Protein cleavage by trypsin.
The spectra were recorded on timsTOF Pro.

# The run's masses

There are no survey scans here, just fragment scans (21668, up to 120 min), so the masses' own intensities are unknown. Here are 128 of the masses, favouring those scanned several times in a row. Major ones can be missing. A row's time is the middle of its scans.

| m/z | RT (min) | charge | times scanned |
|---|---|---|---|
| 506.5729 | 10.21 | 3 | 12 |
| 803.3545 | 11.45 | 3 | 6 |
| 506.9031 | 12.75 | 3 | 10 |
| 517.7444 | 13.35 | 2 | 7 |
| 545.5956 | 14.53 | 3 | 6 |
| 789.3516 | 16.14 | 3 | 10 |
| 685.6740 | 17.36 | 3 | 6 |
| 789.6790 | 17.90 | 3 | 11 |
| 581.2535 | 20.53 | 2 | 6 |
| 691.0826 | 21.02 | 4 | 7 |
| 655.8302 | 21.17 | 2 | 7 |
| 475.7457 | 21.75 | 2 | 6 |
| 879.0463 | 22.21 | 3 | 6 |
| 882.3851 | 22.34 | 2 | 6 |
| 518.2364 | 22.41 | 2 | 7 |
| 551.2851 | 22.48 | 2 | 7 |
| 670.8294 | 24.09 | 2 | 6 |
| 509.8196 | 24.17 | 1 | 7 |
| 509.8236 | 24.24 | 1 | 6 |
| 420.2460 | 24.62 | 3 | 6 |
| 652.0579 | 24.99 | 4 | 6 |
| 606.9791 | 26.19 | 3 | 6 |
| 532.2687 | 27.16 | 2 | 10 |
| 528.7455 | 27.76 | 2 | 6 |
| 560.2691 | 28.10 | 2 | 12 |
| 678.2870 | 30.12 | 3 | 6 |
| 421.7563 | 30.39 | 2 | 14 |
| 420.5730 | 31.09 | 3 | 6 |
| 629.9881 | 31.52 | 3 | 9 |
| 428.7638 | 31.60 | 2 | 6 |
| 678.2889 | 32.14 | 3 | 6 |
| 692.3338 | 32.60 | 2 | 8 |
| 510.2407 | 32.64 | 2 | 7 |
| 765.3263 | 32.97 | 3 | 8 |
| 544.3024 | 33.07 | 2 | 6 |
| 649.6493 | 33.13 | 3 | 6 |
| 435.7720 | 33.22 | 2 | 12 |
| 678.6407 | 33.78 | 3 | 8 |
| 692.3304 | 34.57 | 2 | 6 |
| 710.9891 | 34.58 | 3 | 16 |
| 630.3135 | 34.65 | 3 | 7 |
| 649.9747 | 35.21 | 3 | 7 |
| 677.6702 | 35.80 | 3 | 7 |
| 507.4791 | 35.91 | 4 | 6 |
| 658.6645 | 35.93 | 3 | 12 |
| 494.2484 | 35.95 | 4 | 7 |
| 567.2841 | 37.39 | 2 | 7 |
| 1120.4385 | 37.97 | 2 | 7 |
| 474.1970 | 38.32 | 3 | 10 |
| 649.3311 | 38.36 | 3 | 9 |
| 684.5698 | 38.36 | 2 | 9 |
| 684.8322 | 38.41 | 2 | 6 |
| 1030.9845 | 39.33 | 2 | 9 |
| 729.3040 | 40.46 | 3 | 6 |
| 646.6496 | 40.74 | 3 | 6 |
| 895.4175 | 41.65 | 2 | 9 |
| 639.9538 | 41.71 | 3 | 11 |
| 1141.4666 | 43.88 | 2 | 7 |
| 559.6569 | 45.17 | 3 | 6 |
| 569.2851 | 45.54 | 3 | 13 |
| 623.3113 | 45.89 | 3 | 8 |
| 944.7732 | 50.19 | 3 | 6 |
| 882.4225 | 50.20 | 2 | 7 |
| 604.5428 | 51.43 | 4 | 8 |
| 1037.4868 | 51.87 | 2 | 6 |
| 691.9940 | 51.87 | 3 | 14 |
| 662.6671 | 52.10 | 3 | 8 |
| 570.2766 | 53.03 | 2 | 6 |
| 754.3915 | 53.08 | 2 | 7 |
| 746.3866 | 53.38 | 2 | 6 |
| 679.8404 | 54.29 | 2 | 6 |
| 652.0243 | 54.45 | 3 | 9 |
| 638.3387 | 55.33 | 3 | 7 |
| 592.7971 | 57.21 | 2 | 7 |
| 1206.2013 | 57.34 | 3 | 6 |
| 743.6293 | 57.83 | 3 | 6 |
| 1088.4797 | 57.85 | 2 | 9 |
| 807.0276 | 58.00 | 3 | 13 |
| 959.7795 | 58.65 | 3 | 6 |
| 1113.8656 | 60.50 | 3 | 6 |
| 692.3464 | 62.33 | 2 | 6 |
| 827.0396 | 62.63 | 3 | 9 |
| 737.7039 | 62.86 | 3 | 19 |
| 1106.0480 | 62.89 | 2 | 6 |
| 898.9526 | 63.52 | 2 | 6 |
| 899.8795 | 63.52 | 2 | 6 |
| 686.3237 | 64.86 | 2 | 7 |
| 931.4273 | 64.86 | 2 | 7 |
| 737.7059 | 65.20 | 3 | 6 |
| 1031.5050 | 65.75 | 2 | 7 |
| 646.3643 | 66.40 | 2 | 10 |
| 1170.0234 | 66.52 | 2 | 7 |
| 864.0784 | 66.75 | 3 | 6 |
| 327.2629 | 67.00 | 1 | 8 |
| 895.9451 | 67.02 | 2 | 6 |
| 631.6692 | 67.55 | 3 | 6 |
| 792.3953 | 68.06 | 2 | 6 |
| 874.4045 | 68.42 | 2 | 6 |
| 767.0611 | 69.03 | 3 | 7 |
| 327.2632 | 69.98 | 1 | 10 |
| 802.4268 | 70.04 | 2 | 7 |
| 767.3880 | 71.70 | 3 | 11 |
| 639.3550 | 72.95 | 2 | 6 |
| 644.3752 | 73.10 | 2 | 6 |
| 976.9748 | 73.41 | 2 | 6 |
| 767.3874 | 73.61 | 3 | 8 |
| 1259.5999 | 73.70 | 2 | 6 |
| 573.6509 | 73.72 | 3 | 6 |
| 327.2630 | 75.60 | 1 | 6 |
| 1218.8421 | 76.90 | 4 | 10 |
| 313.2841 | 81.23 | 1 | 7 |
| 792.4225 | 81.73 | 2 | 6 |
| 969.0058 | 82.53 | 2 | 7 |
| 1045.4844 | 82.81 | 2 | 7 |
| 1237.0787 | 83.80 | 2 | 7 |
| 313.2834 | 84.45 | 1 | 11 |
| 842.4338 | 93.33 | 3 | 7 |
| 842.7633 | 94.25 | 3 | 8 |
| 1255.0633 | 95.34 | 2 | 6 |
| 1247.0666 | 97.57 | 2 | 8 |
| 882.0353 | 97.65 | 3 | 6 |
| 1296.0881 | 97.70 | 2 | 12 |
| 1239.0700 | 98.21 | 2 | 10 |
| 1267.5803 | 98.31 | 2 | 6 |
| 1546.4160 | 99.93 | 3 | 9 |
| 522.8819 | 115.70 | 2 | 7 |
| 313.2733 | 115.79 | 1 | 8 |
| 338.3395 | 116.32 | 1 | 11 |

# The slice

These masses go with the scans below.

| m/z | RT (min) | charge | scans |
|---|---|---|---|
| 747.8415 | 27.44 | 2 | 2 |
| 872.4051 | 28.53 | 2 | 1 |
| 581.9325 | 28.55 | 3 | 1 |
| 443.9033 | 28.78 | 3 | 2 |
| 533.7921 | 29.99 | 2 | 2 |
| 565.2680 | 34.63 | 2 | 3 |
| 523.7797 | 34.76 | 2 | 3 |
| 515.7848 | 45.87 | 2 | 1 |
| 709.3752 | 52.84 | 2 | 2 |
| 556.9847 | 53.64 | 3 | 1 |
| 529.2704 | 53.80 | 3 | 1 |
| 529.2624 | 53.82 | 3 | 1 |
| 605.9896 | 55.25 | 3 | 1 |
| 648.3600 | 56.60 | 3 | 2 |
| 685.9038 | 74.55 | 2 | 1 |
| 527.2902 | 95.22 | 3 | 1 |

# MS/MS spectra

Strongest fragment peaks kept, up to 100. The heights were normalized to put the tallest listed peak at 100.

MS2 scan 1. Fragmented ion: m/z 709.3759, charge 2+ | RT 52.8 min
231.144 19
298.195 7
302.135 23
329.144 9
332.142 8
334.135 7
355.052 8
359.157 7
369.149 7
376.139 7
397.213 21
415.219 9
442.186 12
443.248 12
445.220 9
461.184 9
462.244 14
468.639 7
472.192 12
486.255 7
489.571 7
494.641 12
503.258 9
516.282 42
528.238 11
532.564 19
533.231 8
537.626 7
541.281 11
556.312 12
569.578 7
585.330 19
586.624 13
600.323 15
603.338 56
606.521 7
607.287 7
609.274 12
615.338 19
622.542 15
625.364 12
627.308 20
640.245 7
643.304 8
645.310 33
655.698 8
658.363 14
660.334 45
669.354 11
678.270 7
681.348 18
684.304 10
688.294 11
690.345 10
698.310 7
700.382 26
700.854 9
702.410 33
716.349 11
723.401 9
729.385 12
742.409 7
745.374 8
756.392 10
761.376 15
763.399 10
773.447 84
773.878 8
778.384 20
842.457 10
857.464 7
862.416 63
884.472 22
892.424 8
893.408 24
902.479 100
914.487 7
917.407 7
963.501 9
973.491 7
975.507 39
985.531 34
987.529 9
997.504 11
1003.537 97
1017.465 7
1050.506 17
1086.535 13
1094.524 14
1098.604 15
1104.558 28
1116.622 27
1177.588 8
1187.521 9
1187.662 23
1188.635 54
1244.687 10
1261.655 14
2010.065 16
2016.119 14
Marked peaks:
| m/z | ion |
|---|---|
| 302.135 | b_3 |
| 397.213 | b_4-H2O |
| 415.219 | b_4 |
| 585.330 | y_6-H2O |
| 603.338 | y_6 |
| 627.308 | b_6-H2O |
| 645.310 | b_6 |
| 700.382 | precursor-H2O²⁺ |
| 700.854 | precursor-NH3²⁺ |
| 702.410 | y_7 |
| 716.349 | b_7 |
| 773.447 | y_8 |
| 884.472 | y_9-H2O |
| 902.479 | y_9 |
| 985.531 | y_10-H2O |
| 1003.537 | y_10 |
| 1098.604 | y_11-H2O |
| 1116.622 | y_11 |
| 1187.662 | y_12 |
Likeliest peptide: TEALTEAVSGLAQK, confident, 99%

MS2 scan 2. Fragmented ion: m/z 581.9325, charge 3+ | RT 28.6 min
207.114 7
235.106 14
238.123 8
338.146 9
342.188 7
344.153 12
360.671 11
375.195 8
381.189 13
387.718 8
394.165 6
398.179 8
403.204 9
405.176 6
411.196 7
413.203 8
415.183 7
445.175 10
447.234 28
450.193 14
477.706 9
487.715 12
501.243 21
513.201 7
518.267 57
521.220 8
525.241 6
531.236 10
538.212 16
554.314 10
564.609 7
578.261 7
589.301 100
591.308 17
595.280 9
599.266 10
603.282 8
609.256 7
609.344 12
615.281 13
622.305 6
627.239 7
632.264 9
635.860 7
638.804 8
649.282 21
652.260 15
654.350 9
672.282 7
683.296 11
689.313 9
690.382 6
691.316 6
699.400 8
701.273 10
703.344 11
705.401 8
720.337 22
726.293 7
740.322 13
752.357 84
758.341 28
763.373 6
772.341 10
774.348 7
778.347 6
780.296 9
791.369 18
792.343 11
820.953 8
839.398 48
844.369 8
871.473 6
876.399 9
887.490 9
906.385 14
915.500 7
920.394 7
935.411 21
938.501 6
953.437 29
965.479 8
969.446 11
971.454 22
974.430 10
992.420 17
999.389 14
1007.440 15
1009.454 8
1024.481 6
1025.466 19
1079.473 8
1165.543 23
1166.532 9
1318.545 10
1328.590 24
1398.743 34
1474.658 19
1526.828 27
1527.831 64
Marked peaks:
| m/z | ion |
|---|---|
| 207.114 | a_2 |
| 235.106 | b_2 |
| 342.188 | y_3-H2O |
| 344.153 | internal AGSQ |
| 411.196 | y_8-H2O²⁺ |
| 447.234 | y_4 |
| 450.193 | b_5 |
| 501.243 | y_5-NH3 |
| 518.267 | y_5 |
| 578.261 | b_6 |
| 589.301 | y_6 |
| 632.264 | b_7-NH3 |
| 638.804 | y_13-H2O²⁺ |
| 649.282 | b_7 |
| 691.316 | y_14²⁺ |
| 720.337 | b_8 |
| 752.357 | y_7 |
| 763.373 | a_9 |
| 774.348 | b_9-NH3 |
| 791.369 | b_9 |
| 839.398 | y_8 |
| 935.411 | y_9-H2O |
| 953.437 | y_9 |
| 974.430 | b_11-H2O |
| 992.420 | b_11 |
| 1007.440 | y_10-NH3 |
| 1024.481 | y_10 |
| 1166.532 | y_12 |
Likeliest peptide: SFAGSQAAANSYAASNAR, confident, 99%

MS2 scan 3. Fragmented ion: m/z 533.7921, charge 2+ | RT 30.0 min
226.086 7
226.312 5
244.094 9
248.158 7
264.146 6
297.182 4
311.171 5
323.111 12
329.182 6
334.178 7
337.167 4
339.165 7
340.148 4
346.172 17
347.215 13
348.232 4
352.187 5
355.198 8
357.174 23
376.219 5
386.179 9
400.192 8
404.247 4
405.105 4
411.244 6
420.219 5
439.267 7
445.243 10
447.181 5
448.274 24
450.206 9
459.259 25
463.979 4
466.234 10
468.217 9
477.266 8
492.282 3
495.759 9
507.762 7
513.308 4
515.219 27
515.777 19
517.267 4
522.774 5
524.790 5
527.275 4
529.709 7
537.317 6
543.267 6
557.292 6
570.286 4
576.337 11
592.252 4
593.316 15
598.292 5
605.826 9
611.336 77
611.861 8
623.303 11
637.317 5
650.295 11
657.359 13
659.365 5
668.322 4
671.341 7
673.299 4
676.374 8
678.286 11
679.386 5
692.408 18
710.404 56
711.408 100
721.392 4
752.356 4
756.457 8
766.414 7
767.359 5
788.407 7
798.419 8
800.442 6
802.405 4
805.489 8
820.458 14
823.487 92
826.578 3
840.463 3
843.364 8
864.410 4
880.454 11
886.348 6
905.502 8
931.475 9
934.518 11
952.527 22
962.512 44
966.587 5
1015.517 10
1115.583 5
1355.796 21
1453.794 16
Marked peaks: no ion series assigned
Likeliest peptide: no peptide assigned

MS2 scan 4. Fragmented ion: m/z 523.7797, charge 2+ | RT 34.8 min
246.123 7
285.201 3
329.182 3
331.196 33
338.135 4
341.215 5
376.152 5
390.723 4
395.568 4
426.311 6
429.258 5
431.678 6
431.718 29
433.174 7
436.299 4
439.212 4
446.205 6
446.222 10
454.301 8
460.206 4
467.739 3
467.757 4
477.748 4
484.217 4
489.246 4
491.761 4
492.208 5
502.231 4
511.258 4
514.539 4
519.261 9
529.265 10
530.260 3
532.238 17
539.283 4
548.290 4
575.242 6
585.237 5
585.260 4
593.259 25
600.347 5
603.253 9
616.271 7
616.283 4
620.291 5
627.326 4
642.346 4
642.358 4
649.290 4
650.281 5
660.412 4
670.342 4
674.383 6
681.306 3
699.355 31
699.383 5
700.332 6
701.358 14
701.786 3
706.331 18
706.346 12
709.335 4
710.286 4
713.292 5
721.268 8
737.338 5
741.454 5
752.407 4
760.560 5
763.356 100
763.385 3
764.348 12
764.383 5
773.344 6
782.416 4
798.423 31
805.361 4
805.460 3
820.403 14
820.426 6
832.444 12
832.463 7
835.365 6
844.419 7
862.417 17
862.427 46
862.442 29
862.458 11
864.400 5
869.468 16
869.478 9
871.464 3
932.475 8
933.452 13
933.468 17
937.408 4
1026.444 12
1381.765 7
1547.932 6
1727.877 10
Marked peaks:
| m/z | ion |
|---|---|
| 331.196 | y_3 |
| 341.215 | b_4 |
| 376.152 | internal LM[Oxidation]D |
| 431.718 | y_8²⁺ |
| 433.174 | internal GLM[Oxidation]D |
| 446.222 | y_4 |
| 454.301 | b_5 |
| 575.242 | y_5-H2O |
| 593.259 | y_5 |
| 642.346 | y_6-CH4SO |
| 706.346 | y_6 |
| 763.356 | y_7 |
| 844.419 | y_8-H2O |
| 862.427 | y_8 |
| 869.468 | y_9-CH4SO |
| 933.468 | y_9 |
Likeliest peptide: LAVGLM[Oxidation]DPSK, confident, 99%

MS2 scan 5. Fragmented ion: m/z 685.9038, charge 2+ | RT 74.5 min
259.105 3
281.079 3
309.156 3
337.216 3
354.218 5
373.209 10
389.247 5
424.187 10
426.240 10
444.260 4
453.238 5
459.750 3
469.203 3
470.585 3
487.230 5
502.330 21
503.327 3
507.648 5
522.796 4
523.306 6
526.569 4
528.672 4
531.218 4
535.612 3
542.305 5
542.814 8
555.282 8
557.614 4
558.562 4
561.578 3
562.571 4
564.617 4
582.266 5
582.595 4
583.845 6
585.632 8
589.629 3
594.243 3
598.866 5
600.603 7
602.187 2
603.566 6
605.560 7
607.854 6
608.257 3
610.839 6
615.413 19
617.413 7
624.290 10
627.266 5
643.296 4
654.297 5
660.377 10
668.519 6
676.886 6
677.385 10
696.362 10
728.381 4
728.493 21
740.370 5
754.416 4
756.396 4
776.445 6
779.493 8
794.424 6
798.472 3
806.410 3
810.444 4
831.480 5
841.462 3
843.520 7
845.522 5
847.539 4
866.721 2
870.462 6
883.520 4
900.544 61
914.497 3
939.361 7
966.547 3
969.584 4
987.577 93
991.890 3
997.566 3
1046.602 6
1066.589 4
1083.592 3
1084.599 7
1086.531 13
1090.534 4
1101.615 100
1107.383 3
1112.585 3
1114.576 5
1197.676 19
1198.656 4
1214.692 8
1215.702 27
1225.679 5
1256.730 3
Marked peaks:
| m/z | ion |
|---|---|
| 389.247 | y_3 |
| 453.238 | b_5-H2O |
| 502.330 | y_4 |
| 542.305 | y_10-H2O²⁺ |
| 607.854 | y_11²⁺ |
| 615.413 | y_5 |
| 643.296 | b_7 |
| 676.886 | precursor-H2O²⁺ |
| 677.385 | precursor-NH3²⁺ |
| 728.493 | y_6 |
| 843.520 | y_7 |
| 883.520 | y_8-NH3 |
| 900.544 | y_8 |
| 987.577 | y_9 |
| 1083.592 | y_10-H2O |
| 1084.599 | y_10-NH3 |
| 1101.615 | y_10 |
| 1197.676 | y_11-NH3 |
| 1214.692 | y_11 |
Likeliest peptide: GVLNSGDLIILTR, confident, 99%

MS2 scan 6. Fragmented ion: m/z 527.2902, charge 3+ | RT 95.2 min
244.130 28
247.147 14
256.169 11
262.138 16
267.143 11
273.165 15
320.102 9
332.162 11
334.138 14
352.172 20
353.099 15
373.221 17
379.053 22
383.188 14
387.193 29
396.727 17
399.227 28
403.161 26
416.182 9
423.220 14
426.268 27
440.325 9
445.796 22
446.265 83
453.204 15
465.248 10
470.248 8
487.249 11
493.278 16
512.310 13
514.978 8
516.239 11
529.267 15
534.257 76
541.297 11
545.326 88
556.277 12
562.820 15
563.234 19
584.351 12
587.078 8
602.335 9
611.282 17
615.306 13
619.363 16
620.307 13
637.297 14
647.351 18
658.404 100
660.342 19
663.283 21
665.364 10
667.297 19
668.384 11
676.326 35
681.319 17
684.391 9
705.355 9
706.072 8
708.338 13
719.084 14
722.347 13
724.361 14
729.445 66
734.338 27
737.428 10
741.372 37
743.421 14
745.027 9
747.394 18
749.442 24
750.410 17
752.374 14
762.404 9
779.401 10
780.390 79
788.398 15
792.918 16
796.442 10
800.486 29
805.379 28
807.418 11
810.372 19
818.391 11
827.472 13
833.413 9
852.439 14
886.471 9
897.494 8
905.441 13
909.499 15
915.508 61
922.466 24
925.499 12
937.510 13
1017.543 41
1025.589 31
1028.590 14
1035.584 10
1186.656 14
Marked peaks:
| m/z | ion |
|---|---|
| 244.130 | y_2-H2O |
| 247.147 | b_2 |
| 262.138 | y_2 |
| 273.165 | y_5²⁺ |
| 446.265 | y_4 |
| 534.257 | b_5-H2O |
| 545.326 | y_5 |
| 647.351 | b_6-H2O |
| 658.404 | y_6 |
| 665.364 | b_6 |
| 729.445 | y_7 |
| 780.390 | b_7 |
| 800.486 | y_8 |
| 833.413 | b_8-H2O |
| 897.494 | y_9-H2O |
| 915.508 | y_9 |
| 922.466 | b_9 |
| 1017.543 | b_10-H2O |
| 1028.590 | y_10 |
| 1186.656 | y_12 |
Likeliest peptide: VFFGTLDAAIVALDK, confident, 99%

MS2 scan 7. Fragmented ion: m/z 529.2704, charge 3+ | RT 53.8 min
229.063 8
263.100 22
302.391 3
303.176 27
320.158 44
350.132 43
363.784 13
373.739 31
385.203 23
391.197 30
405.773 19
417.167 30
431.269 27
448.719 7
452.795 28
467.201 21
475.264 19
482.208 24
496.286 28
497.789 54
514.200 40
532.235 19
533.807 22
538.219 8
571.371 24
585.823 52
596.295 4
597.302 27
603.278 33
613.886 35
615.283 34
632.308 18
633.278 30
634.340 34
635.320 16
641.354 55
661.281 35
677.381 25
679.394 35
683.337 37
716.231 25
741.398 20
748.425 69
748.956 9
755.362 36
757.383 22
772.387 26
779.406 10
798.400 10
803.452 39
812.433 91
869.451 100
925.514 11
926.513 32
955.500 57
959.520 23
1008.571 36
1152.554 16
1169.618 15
Marked peaks:
| m/z | ion |
|---|---|
| 417.167 | b_4 |
| 661.281 | b_6 |
| 741.398 | y_6 |
| 812.433 | y_7 |
| 925.514 | y_8 |
| 1169.618 | y_10 |
Likeliest peptide: TDAEPFIATFAM[Oxidation]KK, fairly confident, 90%

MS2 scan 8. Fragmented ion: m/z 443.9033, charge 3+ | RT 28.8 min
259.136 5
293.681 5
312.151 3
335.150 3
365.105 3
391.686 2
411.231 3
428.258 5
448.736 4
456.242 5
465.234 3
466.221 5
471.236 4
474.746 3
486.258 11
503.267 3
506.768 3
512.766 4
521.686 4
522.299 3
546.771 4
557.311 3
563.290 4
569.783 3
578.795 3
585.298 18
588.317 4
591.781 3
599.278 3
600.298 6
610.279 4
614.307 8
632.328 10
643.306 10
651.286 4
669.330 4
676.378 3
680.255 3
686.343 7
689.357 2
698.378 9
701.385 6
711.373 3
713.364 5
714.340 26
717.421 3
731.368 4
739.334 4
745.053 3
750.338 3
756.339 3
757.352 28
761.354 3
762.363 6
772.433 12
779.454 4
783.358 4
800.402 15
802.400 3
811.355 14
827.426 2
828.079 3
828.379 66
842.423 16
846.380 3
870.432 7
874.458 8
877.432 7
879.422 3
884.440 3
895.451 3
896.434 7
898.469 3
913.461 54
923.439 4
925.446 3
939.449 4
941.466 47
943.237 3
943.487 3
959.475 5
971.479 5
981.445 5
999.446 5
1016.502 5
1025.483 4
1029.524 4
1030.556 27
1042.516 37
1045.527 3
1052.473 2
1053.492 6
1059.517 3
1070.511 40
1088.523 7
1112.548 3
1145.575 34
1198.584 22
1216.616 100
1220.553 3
Marked peaks:
| m/z | ion |
|---|---|
| 471.236 | b_8²⁺ |
| 486.258 | y_4-NH3 |
| 506.768 | y_8-H2O²⁺ |
| 600.298 | y_10-NH3²⁺ |
| 614.307 | y_5-H2O |
| 632.328 | y_5 |
| 698.378 | b_6 |
| 761.354 | y_6 |
| 827.426 | b_7 |
| 874.458 | y_7 |
| 941.466 | b_8 |
| 1030.556 | y_8 |
| 1145.575 | y_9 |
| 1198.584 | y_10-H2O |
| 1216.616 | y_10 |
Likeliest peptide: IADRIEENLEK, confident, 99%

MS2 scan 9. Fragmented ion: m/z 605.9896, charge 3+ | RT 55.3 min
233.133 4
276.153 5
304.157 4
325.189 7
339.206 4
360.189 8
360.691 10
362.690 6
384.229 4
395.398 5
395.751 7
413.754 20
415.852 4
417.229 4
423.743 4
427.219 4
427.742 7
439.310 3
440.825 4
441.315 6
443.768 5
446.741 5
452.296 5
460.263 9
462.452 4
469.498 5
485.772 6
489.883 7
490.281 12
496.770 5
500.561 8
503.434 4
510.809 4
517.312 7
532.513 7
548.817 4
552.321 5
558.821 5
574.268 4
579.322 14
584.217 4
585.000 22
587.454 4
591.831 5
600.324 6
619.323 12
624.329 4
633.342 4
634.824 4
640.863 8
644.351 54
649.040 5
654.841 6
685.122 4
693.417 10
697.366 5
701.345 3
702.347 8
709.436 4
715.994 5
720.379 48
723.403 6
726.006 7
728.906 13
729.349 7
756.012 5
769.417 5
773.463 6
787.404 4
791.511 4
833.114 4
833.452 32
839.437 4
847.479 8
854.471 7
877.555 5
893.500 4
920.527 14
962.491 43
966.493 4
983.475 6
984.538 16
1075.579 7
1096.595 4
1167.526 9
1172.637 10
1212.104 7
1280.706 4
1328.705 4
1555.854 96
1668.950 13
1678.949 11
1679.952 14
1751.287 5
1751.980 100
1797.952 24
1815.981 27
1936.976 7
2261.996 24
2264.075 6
Marked peaks:
| m/z | ion |
|---|---|
| 233.133 | a_2 |
| 276.153 | y_2 |
| 360.189 | b_3 |
| 360.691 | y_6²⁺ |
| 362.690 | b_6-NH3²⁺ |
| 384.229 | internal VRQ |
| 417.229 | y_7²⁺ |
| 427.742 | b_7²⁺ |
| 452.296 | b_4-CH4SO |
| 490.281 | y_4 |
| 548.817 | b_9²⁺ |
| 600.324 | precursor-NH3³⁺ |
| 619.323 | y_5 |
| 644.351 | b_5 |
| 654.841 | b_11-H2O²⁺ |
| 702.347 | y_6-H2O |
| 720.379 | y_6 |
| 723.403 | b_6-H2O |
| 728.906 | y_12²⁺ |
| 769.417 | y_13-H2O²⁺ |
| 833.452 | y_7 |
| 854.471 | b_7 |
| 962.491 | y_8 |
| 966.493 | b_8-NH3 |
| 1075.579 | y_9 |
| 1096.595 | b_9 |
| 1172.637 | y_10 |
| 1555.854 | y_13 |
| 1668.950 | y_14 |
| 1815.981 | precursor |
Likeliest peptide: M[Oxidation]IVRQPLELTETLEK, fairly confident, 90%

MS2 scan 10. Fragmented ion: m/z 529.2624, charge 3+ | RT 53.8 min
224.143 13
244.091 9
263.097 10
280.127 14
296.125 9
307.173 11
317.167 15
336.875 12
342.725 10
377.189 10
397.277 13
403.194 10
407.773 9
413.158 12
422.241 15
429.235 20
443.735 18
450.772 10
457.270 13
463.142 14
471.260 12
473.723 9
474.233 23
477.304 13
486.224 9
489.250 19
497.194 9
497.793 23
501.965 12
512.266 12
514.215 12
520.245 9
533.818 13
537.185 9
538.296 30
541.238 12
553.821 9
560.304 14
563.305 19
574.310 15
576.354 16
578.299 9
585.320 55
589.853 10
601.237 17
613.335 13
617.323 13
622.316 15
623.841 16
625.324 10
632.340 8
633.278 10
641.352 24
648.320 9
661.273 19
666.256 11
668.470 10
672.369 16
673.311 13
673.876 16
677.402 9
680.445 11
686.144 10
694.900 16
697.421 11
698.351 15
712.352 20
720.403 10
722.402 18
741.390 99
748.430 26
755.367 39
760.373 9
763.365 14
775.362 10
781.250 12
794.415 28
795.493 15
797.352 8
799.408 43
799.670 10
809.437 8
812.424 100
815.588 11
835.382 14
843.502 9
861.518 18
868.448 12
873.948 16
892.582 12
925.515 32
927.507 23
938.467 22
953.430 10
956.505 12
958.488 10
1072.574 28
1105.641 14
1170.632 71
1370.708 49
Same precursor as scan 7 and at about the same time. The peaks in common include scan 7's b_6, y_6, y_7 and y_8.
Marked peaks:
| m/z | ion |
|---|---|
| 422.241 | y_3 |
| 514.215 | b_5 |
| 585.320 | y_10²⁺ |
| 661.273 | b_6 |
| 741.390 | y_6 |
| 748.430 | y_7-CH4SO |
| 794.415 | y_7-H2O |
| 812.424 | y_7 |
| 861.518 | y_8-CH4SO |
| 925.515 | y_8 |
| 1072.574 | y_9 |
Likeliest peptide: TDAEPFIATFAM[Oxidation]KK, fairly confident, 90%

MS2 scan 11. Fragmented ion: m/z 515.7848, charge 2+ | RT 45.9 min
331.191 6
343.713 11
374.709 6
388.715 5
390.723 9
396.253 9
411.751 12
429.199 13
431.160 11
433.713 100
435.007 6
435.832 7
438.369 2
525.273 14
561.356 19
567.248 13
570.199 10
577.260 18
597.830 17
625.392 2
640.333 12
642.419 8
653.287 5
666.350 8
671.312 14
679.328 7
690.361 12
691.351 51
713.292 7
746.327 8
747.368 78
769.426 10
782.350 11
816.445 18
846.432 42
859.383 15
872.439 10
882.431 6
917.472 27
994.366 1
Against scan 4, this peptide measures about 15.99 Da lighter. Shared peaks include scan 4's y_3. Moved by the same mass: that scan's y_5 to 577.260, y_7 to 747.368, y_8 to 846.432, y_9 to 917.472.
Marked peaks:
| m/z | ion |
|---|---|
| 331.191 | y_3 |
| 429.199 | y_4-NH3 |
| 431.160 | internal MDPS |
| 577.260 | y_5 |
| 747.368 | y_7 |
| 846.432 | y_8 |
| 917.472 | y_9 |
Likeliest peptide: LAVGLMDPSK, confident, 99%

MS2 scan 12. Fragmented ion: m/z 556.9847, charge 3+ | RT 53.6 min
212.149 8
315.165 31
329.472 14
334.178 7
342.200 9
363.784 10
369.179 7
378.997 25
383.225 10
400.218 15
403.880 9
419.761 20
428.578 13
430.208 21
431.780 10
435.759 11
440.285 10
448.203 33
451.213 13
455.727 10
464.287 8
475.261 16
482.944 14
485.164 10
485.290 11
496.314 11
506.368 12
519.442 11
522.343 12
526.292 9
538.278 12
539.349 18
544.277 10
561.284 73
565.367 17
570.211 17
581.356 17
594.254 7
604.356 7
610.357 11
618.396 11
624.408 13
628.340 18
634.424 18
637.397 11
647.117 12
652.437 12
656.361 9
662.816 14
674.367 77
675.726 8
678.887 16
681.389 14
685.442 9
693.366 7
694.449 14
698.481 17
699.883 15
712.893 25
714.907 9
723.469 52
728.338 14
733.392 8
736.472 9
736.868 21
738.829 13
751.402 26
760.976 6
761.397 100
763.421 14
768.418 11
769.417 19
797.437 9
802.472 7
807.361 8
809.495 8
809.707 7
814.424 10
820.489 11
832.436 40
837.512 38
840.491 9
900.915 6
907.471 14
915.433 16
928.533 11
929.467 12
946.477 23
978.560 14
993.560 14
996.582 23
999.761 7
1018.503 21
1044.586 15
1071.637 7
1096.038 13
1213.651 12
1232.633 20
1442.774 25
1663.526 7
Marked peaks:
| m/z | ion |
|---|---|
| 315.165 | y_3-H2O |
| 342.200 | internal LID |
| 400.218 | internal TLAN |
| 440.285 | internal KPLT |
| 448.203 | y_4 |
| 539.349 | b_5 |
| 561.284 | y_5 |
| 634.424 | b_6-H2O |
| 652.437 | b_6 |
| 656.361 | y_6-H2O |
| 674.367 | y_6 |
| 723.469 | b_7 |
| 761.397 | y_7 |
| 814.424 | y_8-H2O |
| 820.489 | b_8-NH3 |
| 832.436 | y_8 |
| 837.512 | b_8 |
| 946.477 | y_9 |
| 978.560 | b_10-NH3 |
Likeliest peptide: VKPLTLANASLIDEGK, confident, 99%

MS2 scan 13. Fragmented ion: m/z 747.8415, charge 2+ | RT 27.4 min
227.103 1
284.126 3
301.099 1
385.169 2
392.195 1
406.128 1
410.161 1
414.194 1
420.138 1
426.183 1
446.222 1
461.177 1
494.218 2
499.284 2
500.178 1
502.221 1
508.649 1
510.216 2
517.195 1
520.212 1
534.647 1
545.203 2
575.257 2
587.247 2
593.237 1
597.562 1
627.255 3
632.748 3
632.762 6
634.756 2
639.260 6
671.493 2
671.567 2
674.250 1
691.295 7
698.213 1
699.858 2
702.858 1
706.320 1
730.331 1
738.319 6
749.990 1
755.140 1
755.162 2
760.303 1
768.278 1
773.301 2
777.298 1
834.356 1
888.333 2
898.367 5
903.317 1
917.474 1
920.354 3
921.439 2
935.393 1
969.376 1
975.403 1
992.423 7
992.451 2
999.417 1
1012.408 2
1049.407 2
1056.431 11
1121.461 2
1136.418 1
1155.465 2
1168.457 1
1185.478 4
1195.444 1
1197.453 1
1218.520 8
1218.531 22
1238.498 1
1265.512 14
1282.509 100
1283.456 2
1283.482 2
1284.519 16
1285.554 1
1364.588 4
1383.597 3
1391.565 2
Marked peaks:
| m/z | ion |
|---|---|
| 227.103 | internal PE |
| 385.169 | internal PEGT |
| 406.128 | internal EM[Oxidation]E |
| 446.222 | y_4-CH4SO |
| 510.216 | y_4 |
| 520.212 | y_9-NH3²⁺ |
| 593.237 | y_10²⁺ |
| 632.762 | y_11-H2O²⁺ |
| 639.260 | y_5 |
| 691.295 | y_12²⁺ |
| 738.319 | y_6 |
| 834.356 | y_7-CH4SO |
| 898.367 | y_7 |
| 992.423 | y_9-CH4SO |
| 999.417 | y_8 |
| 1056.431 | y_9 |
| 1168.457 | y_10-NH3 |
| 1185.478 | y_10 |
| 1218.520 | y_11-CH4SO |
| 1265.512 | y_11-NH3 |
| 1282.509 | y_11 |
| 1364.588 | y_12-NH3 |
Likeliest peptide: LVPEGTC[Carbamidomethyl]VEM[Oxidation]ESK, confident, 99%

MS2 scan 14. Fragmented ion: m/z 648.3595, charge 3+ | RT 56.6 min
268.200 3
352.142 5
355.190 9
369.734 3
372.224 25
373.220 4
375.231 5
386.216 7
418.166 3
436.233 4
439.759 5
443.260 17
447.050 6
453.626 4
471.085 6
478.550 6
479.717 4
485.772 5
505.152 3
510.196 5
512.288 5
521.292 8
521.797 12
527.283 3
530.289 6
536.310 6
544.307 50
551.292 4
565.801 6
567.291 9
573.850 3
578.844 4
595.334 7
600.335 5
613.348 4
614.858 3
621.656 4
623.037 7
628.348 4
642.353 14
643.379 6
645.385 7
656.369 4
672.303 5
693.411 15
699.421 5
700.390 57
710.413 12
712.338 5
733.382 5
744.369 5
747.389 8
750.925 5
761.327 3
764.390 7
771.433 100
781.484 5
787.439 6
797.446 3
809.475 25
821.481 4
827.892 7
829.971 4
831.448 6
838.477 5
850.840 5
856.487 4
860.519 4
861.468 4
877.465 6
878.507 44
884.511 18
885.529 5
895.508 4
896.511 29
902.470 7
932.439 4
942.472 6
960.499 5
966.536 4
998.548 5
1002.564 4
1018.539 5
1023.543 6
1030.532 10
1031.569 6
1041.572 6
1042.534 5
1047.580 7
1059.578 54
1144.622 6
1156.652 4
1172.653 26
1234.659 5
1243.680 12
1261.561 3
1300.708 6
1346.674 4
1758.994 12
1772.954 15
Marked peaks:
| m/z | ion |
|---|---|
| 355.190 | y_4-NH3 |
| 372.224 | y_4 |
| 386.216 | y_9²⁺ |
| 439.759 | b_9-H2O²⁺ |
| 443.260 | y_5 |
| 521.292 | b_10-H2O²⁺ |
| 527.283 | y_6-NH3 |
| 530.289 | b_10²⁺ |
| 544.307 | y_6 |
| 613.348 | b_12-H2O²⁺ |
| 642.353 | b_13-NH3²⁺ |
| 643.379 | y_7 |
| 700.390 | y_8 |
| 710.413 | b_7 |
| 750.925 | b_15²⁺ |
| 771.433 | y_9 |
| 781.484 | a_8 |
| 809.475 | b_8 |
| 829.971 | y_17²⁺ |
| 861.468 | b_18-H2O²⁺ |
| 878.507 | b_9-H2O |
| 884.511 | y_10 |
| 896.511 | b_9 |
| 1030.532 | y_11-NH3 |
| 1041.572 | b_10-H2O |
| 1042.534 | b_10-NH3 |
| 1047.580 | y_11 |
| 1059.578 | b_10 |
| 1172.653 | b_11 |
| 1243.680 | b_12 |
| 1300.708 | b_13 |
Likeliest peptide: ANVTKPVVSYIAGVTAPAGK, confident, 99%

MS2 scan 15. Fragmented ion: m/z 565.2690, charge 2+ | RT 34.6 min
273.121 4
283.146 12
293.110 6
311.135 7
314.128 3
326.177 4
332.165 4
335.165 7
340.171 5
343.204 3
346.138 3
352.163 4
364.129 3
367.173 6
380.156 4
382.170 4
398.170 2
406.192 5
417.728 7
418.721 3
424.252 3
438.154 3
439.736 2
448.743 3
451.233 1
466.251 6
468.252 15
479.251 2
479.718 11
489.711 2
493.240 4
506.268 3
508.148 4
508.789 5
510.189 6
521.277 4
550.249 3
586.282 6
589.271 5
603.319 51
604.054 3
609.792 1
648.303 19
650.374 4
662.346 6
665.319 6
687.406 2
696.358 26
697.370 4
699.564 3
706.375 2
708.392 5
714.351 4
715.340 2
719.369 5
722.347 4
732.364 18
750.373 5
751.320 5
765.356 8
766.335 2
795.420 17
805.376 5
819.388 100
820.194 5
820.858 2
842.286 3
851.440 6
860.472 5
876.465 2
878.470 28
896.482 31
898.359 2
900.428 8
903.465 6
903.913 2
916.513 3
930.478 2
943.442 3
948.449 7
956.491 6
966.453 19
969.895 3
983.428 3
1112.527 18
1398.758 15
Marked peaks:
| m/z | ion |
|---|---|
| 283.146 | a_2 |
| 311.135 | b_2 |
| 326.177 | y_3-NH3 |
| 343.204 | y_3 |
| 380.156 | b_3-H2O |
| 398.170 | b_3 |
| 506.268 | y_4 |
| 586.282 | y_5-NH3 |
| 603.319 | y_5 |
| 714.351 | y_6-H2O |
| 715.340 | y_6-NH3 |
| 732.364 | y_6 |
| 819.388 | y_7 |
| 948.449 | y_8-H2O |
| 966.453 | y_8 |
Likeliest peptide: YFSEPYPAR, confident, 99%

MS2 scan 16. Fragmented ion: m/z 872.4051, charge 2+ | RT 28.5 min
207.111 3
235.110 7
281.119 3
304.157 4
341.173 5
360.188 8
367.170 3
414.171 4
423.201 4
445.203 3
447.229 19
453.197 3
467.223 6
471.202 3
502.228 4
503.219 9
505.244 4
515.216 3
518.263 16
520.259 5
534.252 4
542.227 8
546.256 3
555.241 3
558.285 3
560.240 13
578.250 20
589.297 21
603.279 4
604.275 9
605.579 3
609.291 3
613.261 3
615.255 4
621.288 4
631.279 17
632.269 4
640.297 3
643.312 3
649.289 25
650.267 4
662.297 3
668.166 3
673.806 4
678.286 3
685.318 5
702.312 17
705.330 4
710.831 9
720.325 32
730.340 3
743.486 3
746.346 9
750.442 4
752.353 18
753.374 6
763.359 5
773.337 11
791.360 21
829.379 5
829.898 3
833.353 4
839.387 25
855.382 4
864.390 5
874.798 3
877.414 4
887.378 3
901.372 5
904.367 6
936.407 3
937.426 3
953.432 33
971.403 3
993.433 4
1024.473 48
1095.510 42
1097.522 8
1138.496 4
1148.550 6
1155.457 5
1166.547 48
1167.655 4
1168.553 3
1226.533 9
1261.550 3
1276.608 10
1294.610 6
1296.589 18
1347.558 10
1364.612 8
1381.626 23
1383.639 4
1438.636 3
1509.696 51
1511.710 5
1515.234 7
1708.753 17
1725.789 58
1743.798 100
Same neutral mass as scan 2, in a different charge state and at about the same time. The peaks in common include scan 2's y_4, y_5, y_6, y_7, y_8, y_9, y_10 and y_12.
Marked peaks:
| m/z | ion |
|---|---|
| 207.111 | a_2 |
| 235.110 | b_2 |
| 447.229 | y_4 |
| 518.263 | y_5 |
| 560.240 | b_6-H2O |
| 578.250 | b_6 |
| 589.297 | y_6 |
| 631.279 | b_7-H2O |
| 632.269 | b_7-NH3 |
| 649.289 | b_7 |
| 702.312 | b_8-H2O |
| 710.831 | y_15-H2O²⁺ |
| 720.325 | b_8 |
| 746.346 | y_16-H2O²⁺ |
| 752.353 | y_7 |
| 773.337 | b_9-H2O |
| 791.360 | b_9 |
| 839.387 | y_8 |
| 887.378 | b_10-H2O |
| 936.407 | y_9-NH3 |
| 953.432 | y_9 |
| 1024.473 | y_10 |
| 1095.510 | y_11 |
| 1148.550 | y_12-H2O |
| 1166.547 | y_12 |
| 1226.533 | b_13 |
| 1276.608 | y_13-H2O |
| 1294.610 | y_13 |
| 1364.612 | y_14-NH3 |
| 1381.626 | y_14 |
| 1438.636 | y_15 |
| 1509.696 | y_16 |
| 1743.798 | precursor |
Likeliest peptide: SFAGSQAAANSYAASNAR, confident, 99%

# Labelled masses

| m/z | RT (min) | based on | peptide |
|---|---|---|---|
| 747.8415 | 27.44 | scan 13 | LVPEGTC[Carbamidomethyl]VEM[Oxidation]ESK |
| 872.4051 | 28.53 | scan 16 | SFAGSQAAANSYAASNAR |
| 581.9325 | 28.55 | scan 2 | SFAGSQAAANSYAASNAR |
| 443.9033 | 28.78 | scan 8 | IADRIEENLEK |
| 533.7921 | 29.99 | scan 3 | unknown |
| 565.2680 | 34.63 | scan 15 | YFSEPYPAR |
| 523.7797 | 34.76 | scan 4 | LAVGLM[Oxidation]DPSK |
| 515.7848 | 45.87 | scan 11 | LAVGLMDPSK |
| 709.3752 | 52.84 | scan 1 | TEALTEAVSGLAQK |
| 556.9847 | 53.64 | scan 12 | VKPLTLANASLIDEGK |
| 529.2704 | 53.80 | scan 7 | TDAEPFIATFAM[Oxidation]KK |
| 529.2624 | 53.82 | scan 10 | TDAEPFIATFAM[Oxidation]KK |
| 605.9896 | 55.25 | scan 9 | M[Oxidation]IVRQPLELTETLEK |
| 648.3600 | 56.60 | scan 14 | ANVTKPVVSYIAGVTAPAGK |
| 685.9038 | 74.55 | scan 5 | GVLNSGDLIILTR |
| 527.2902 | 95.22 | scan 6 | VFFGTLDAAIVALDK |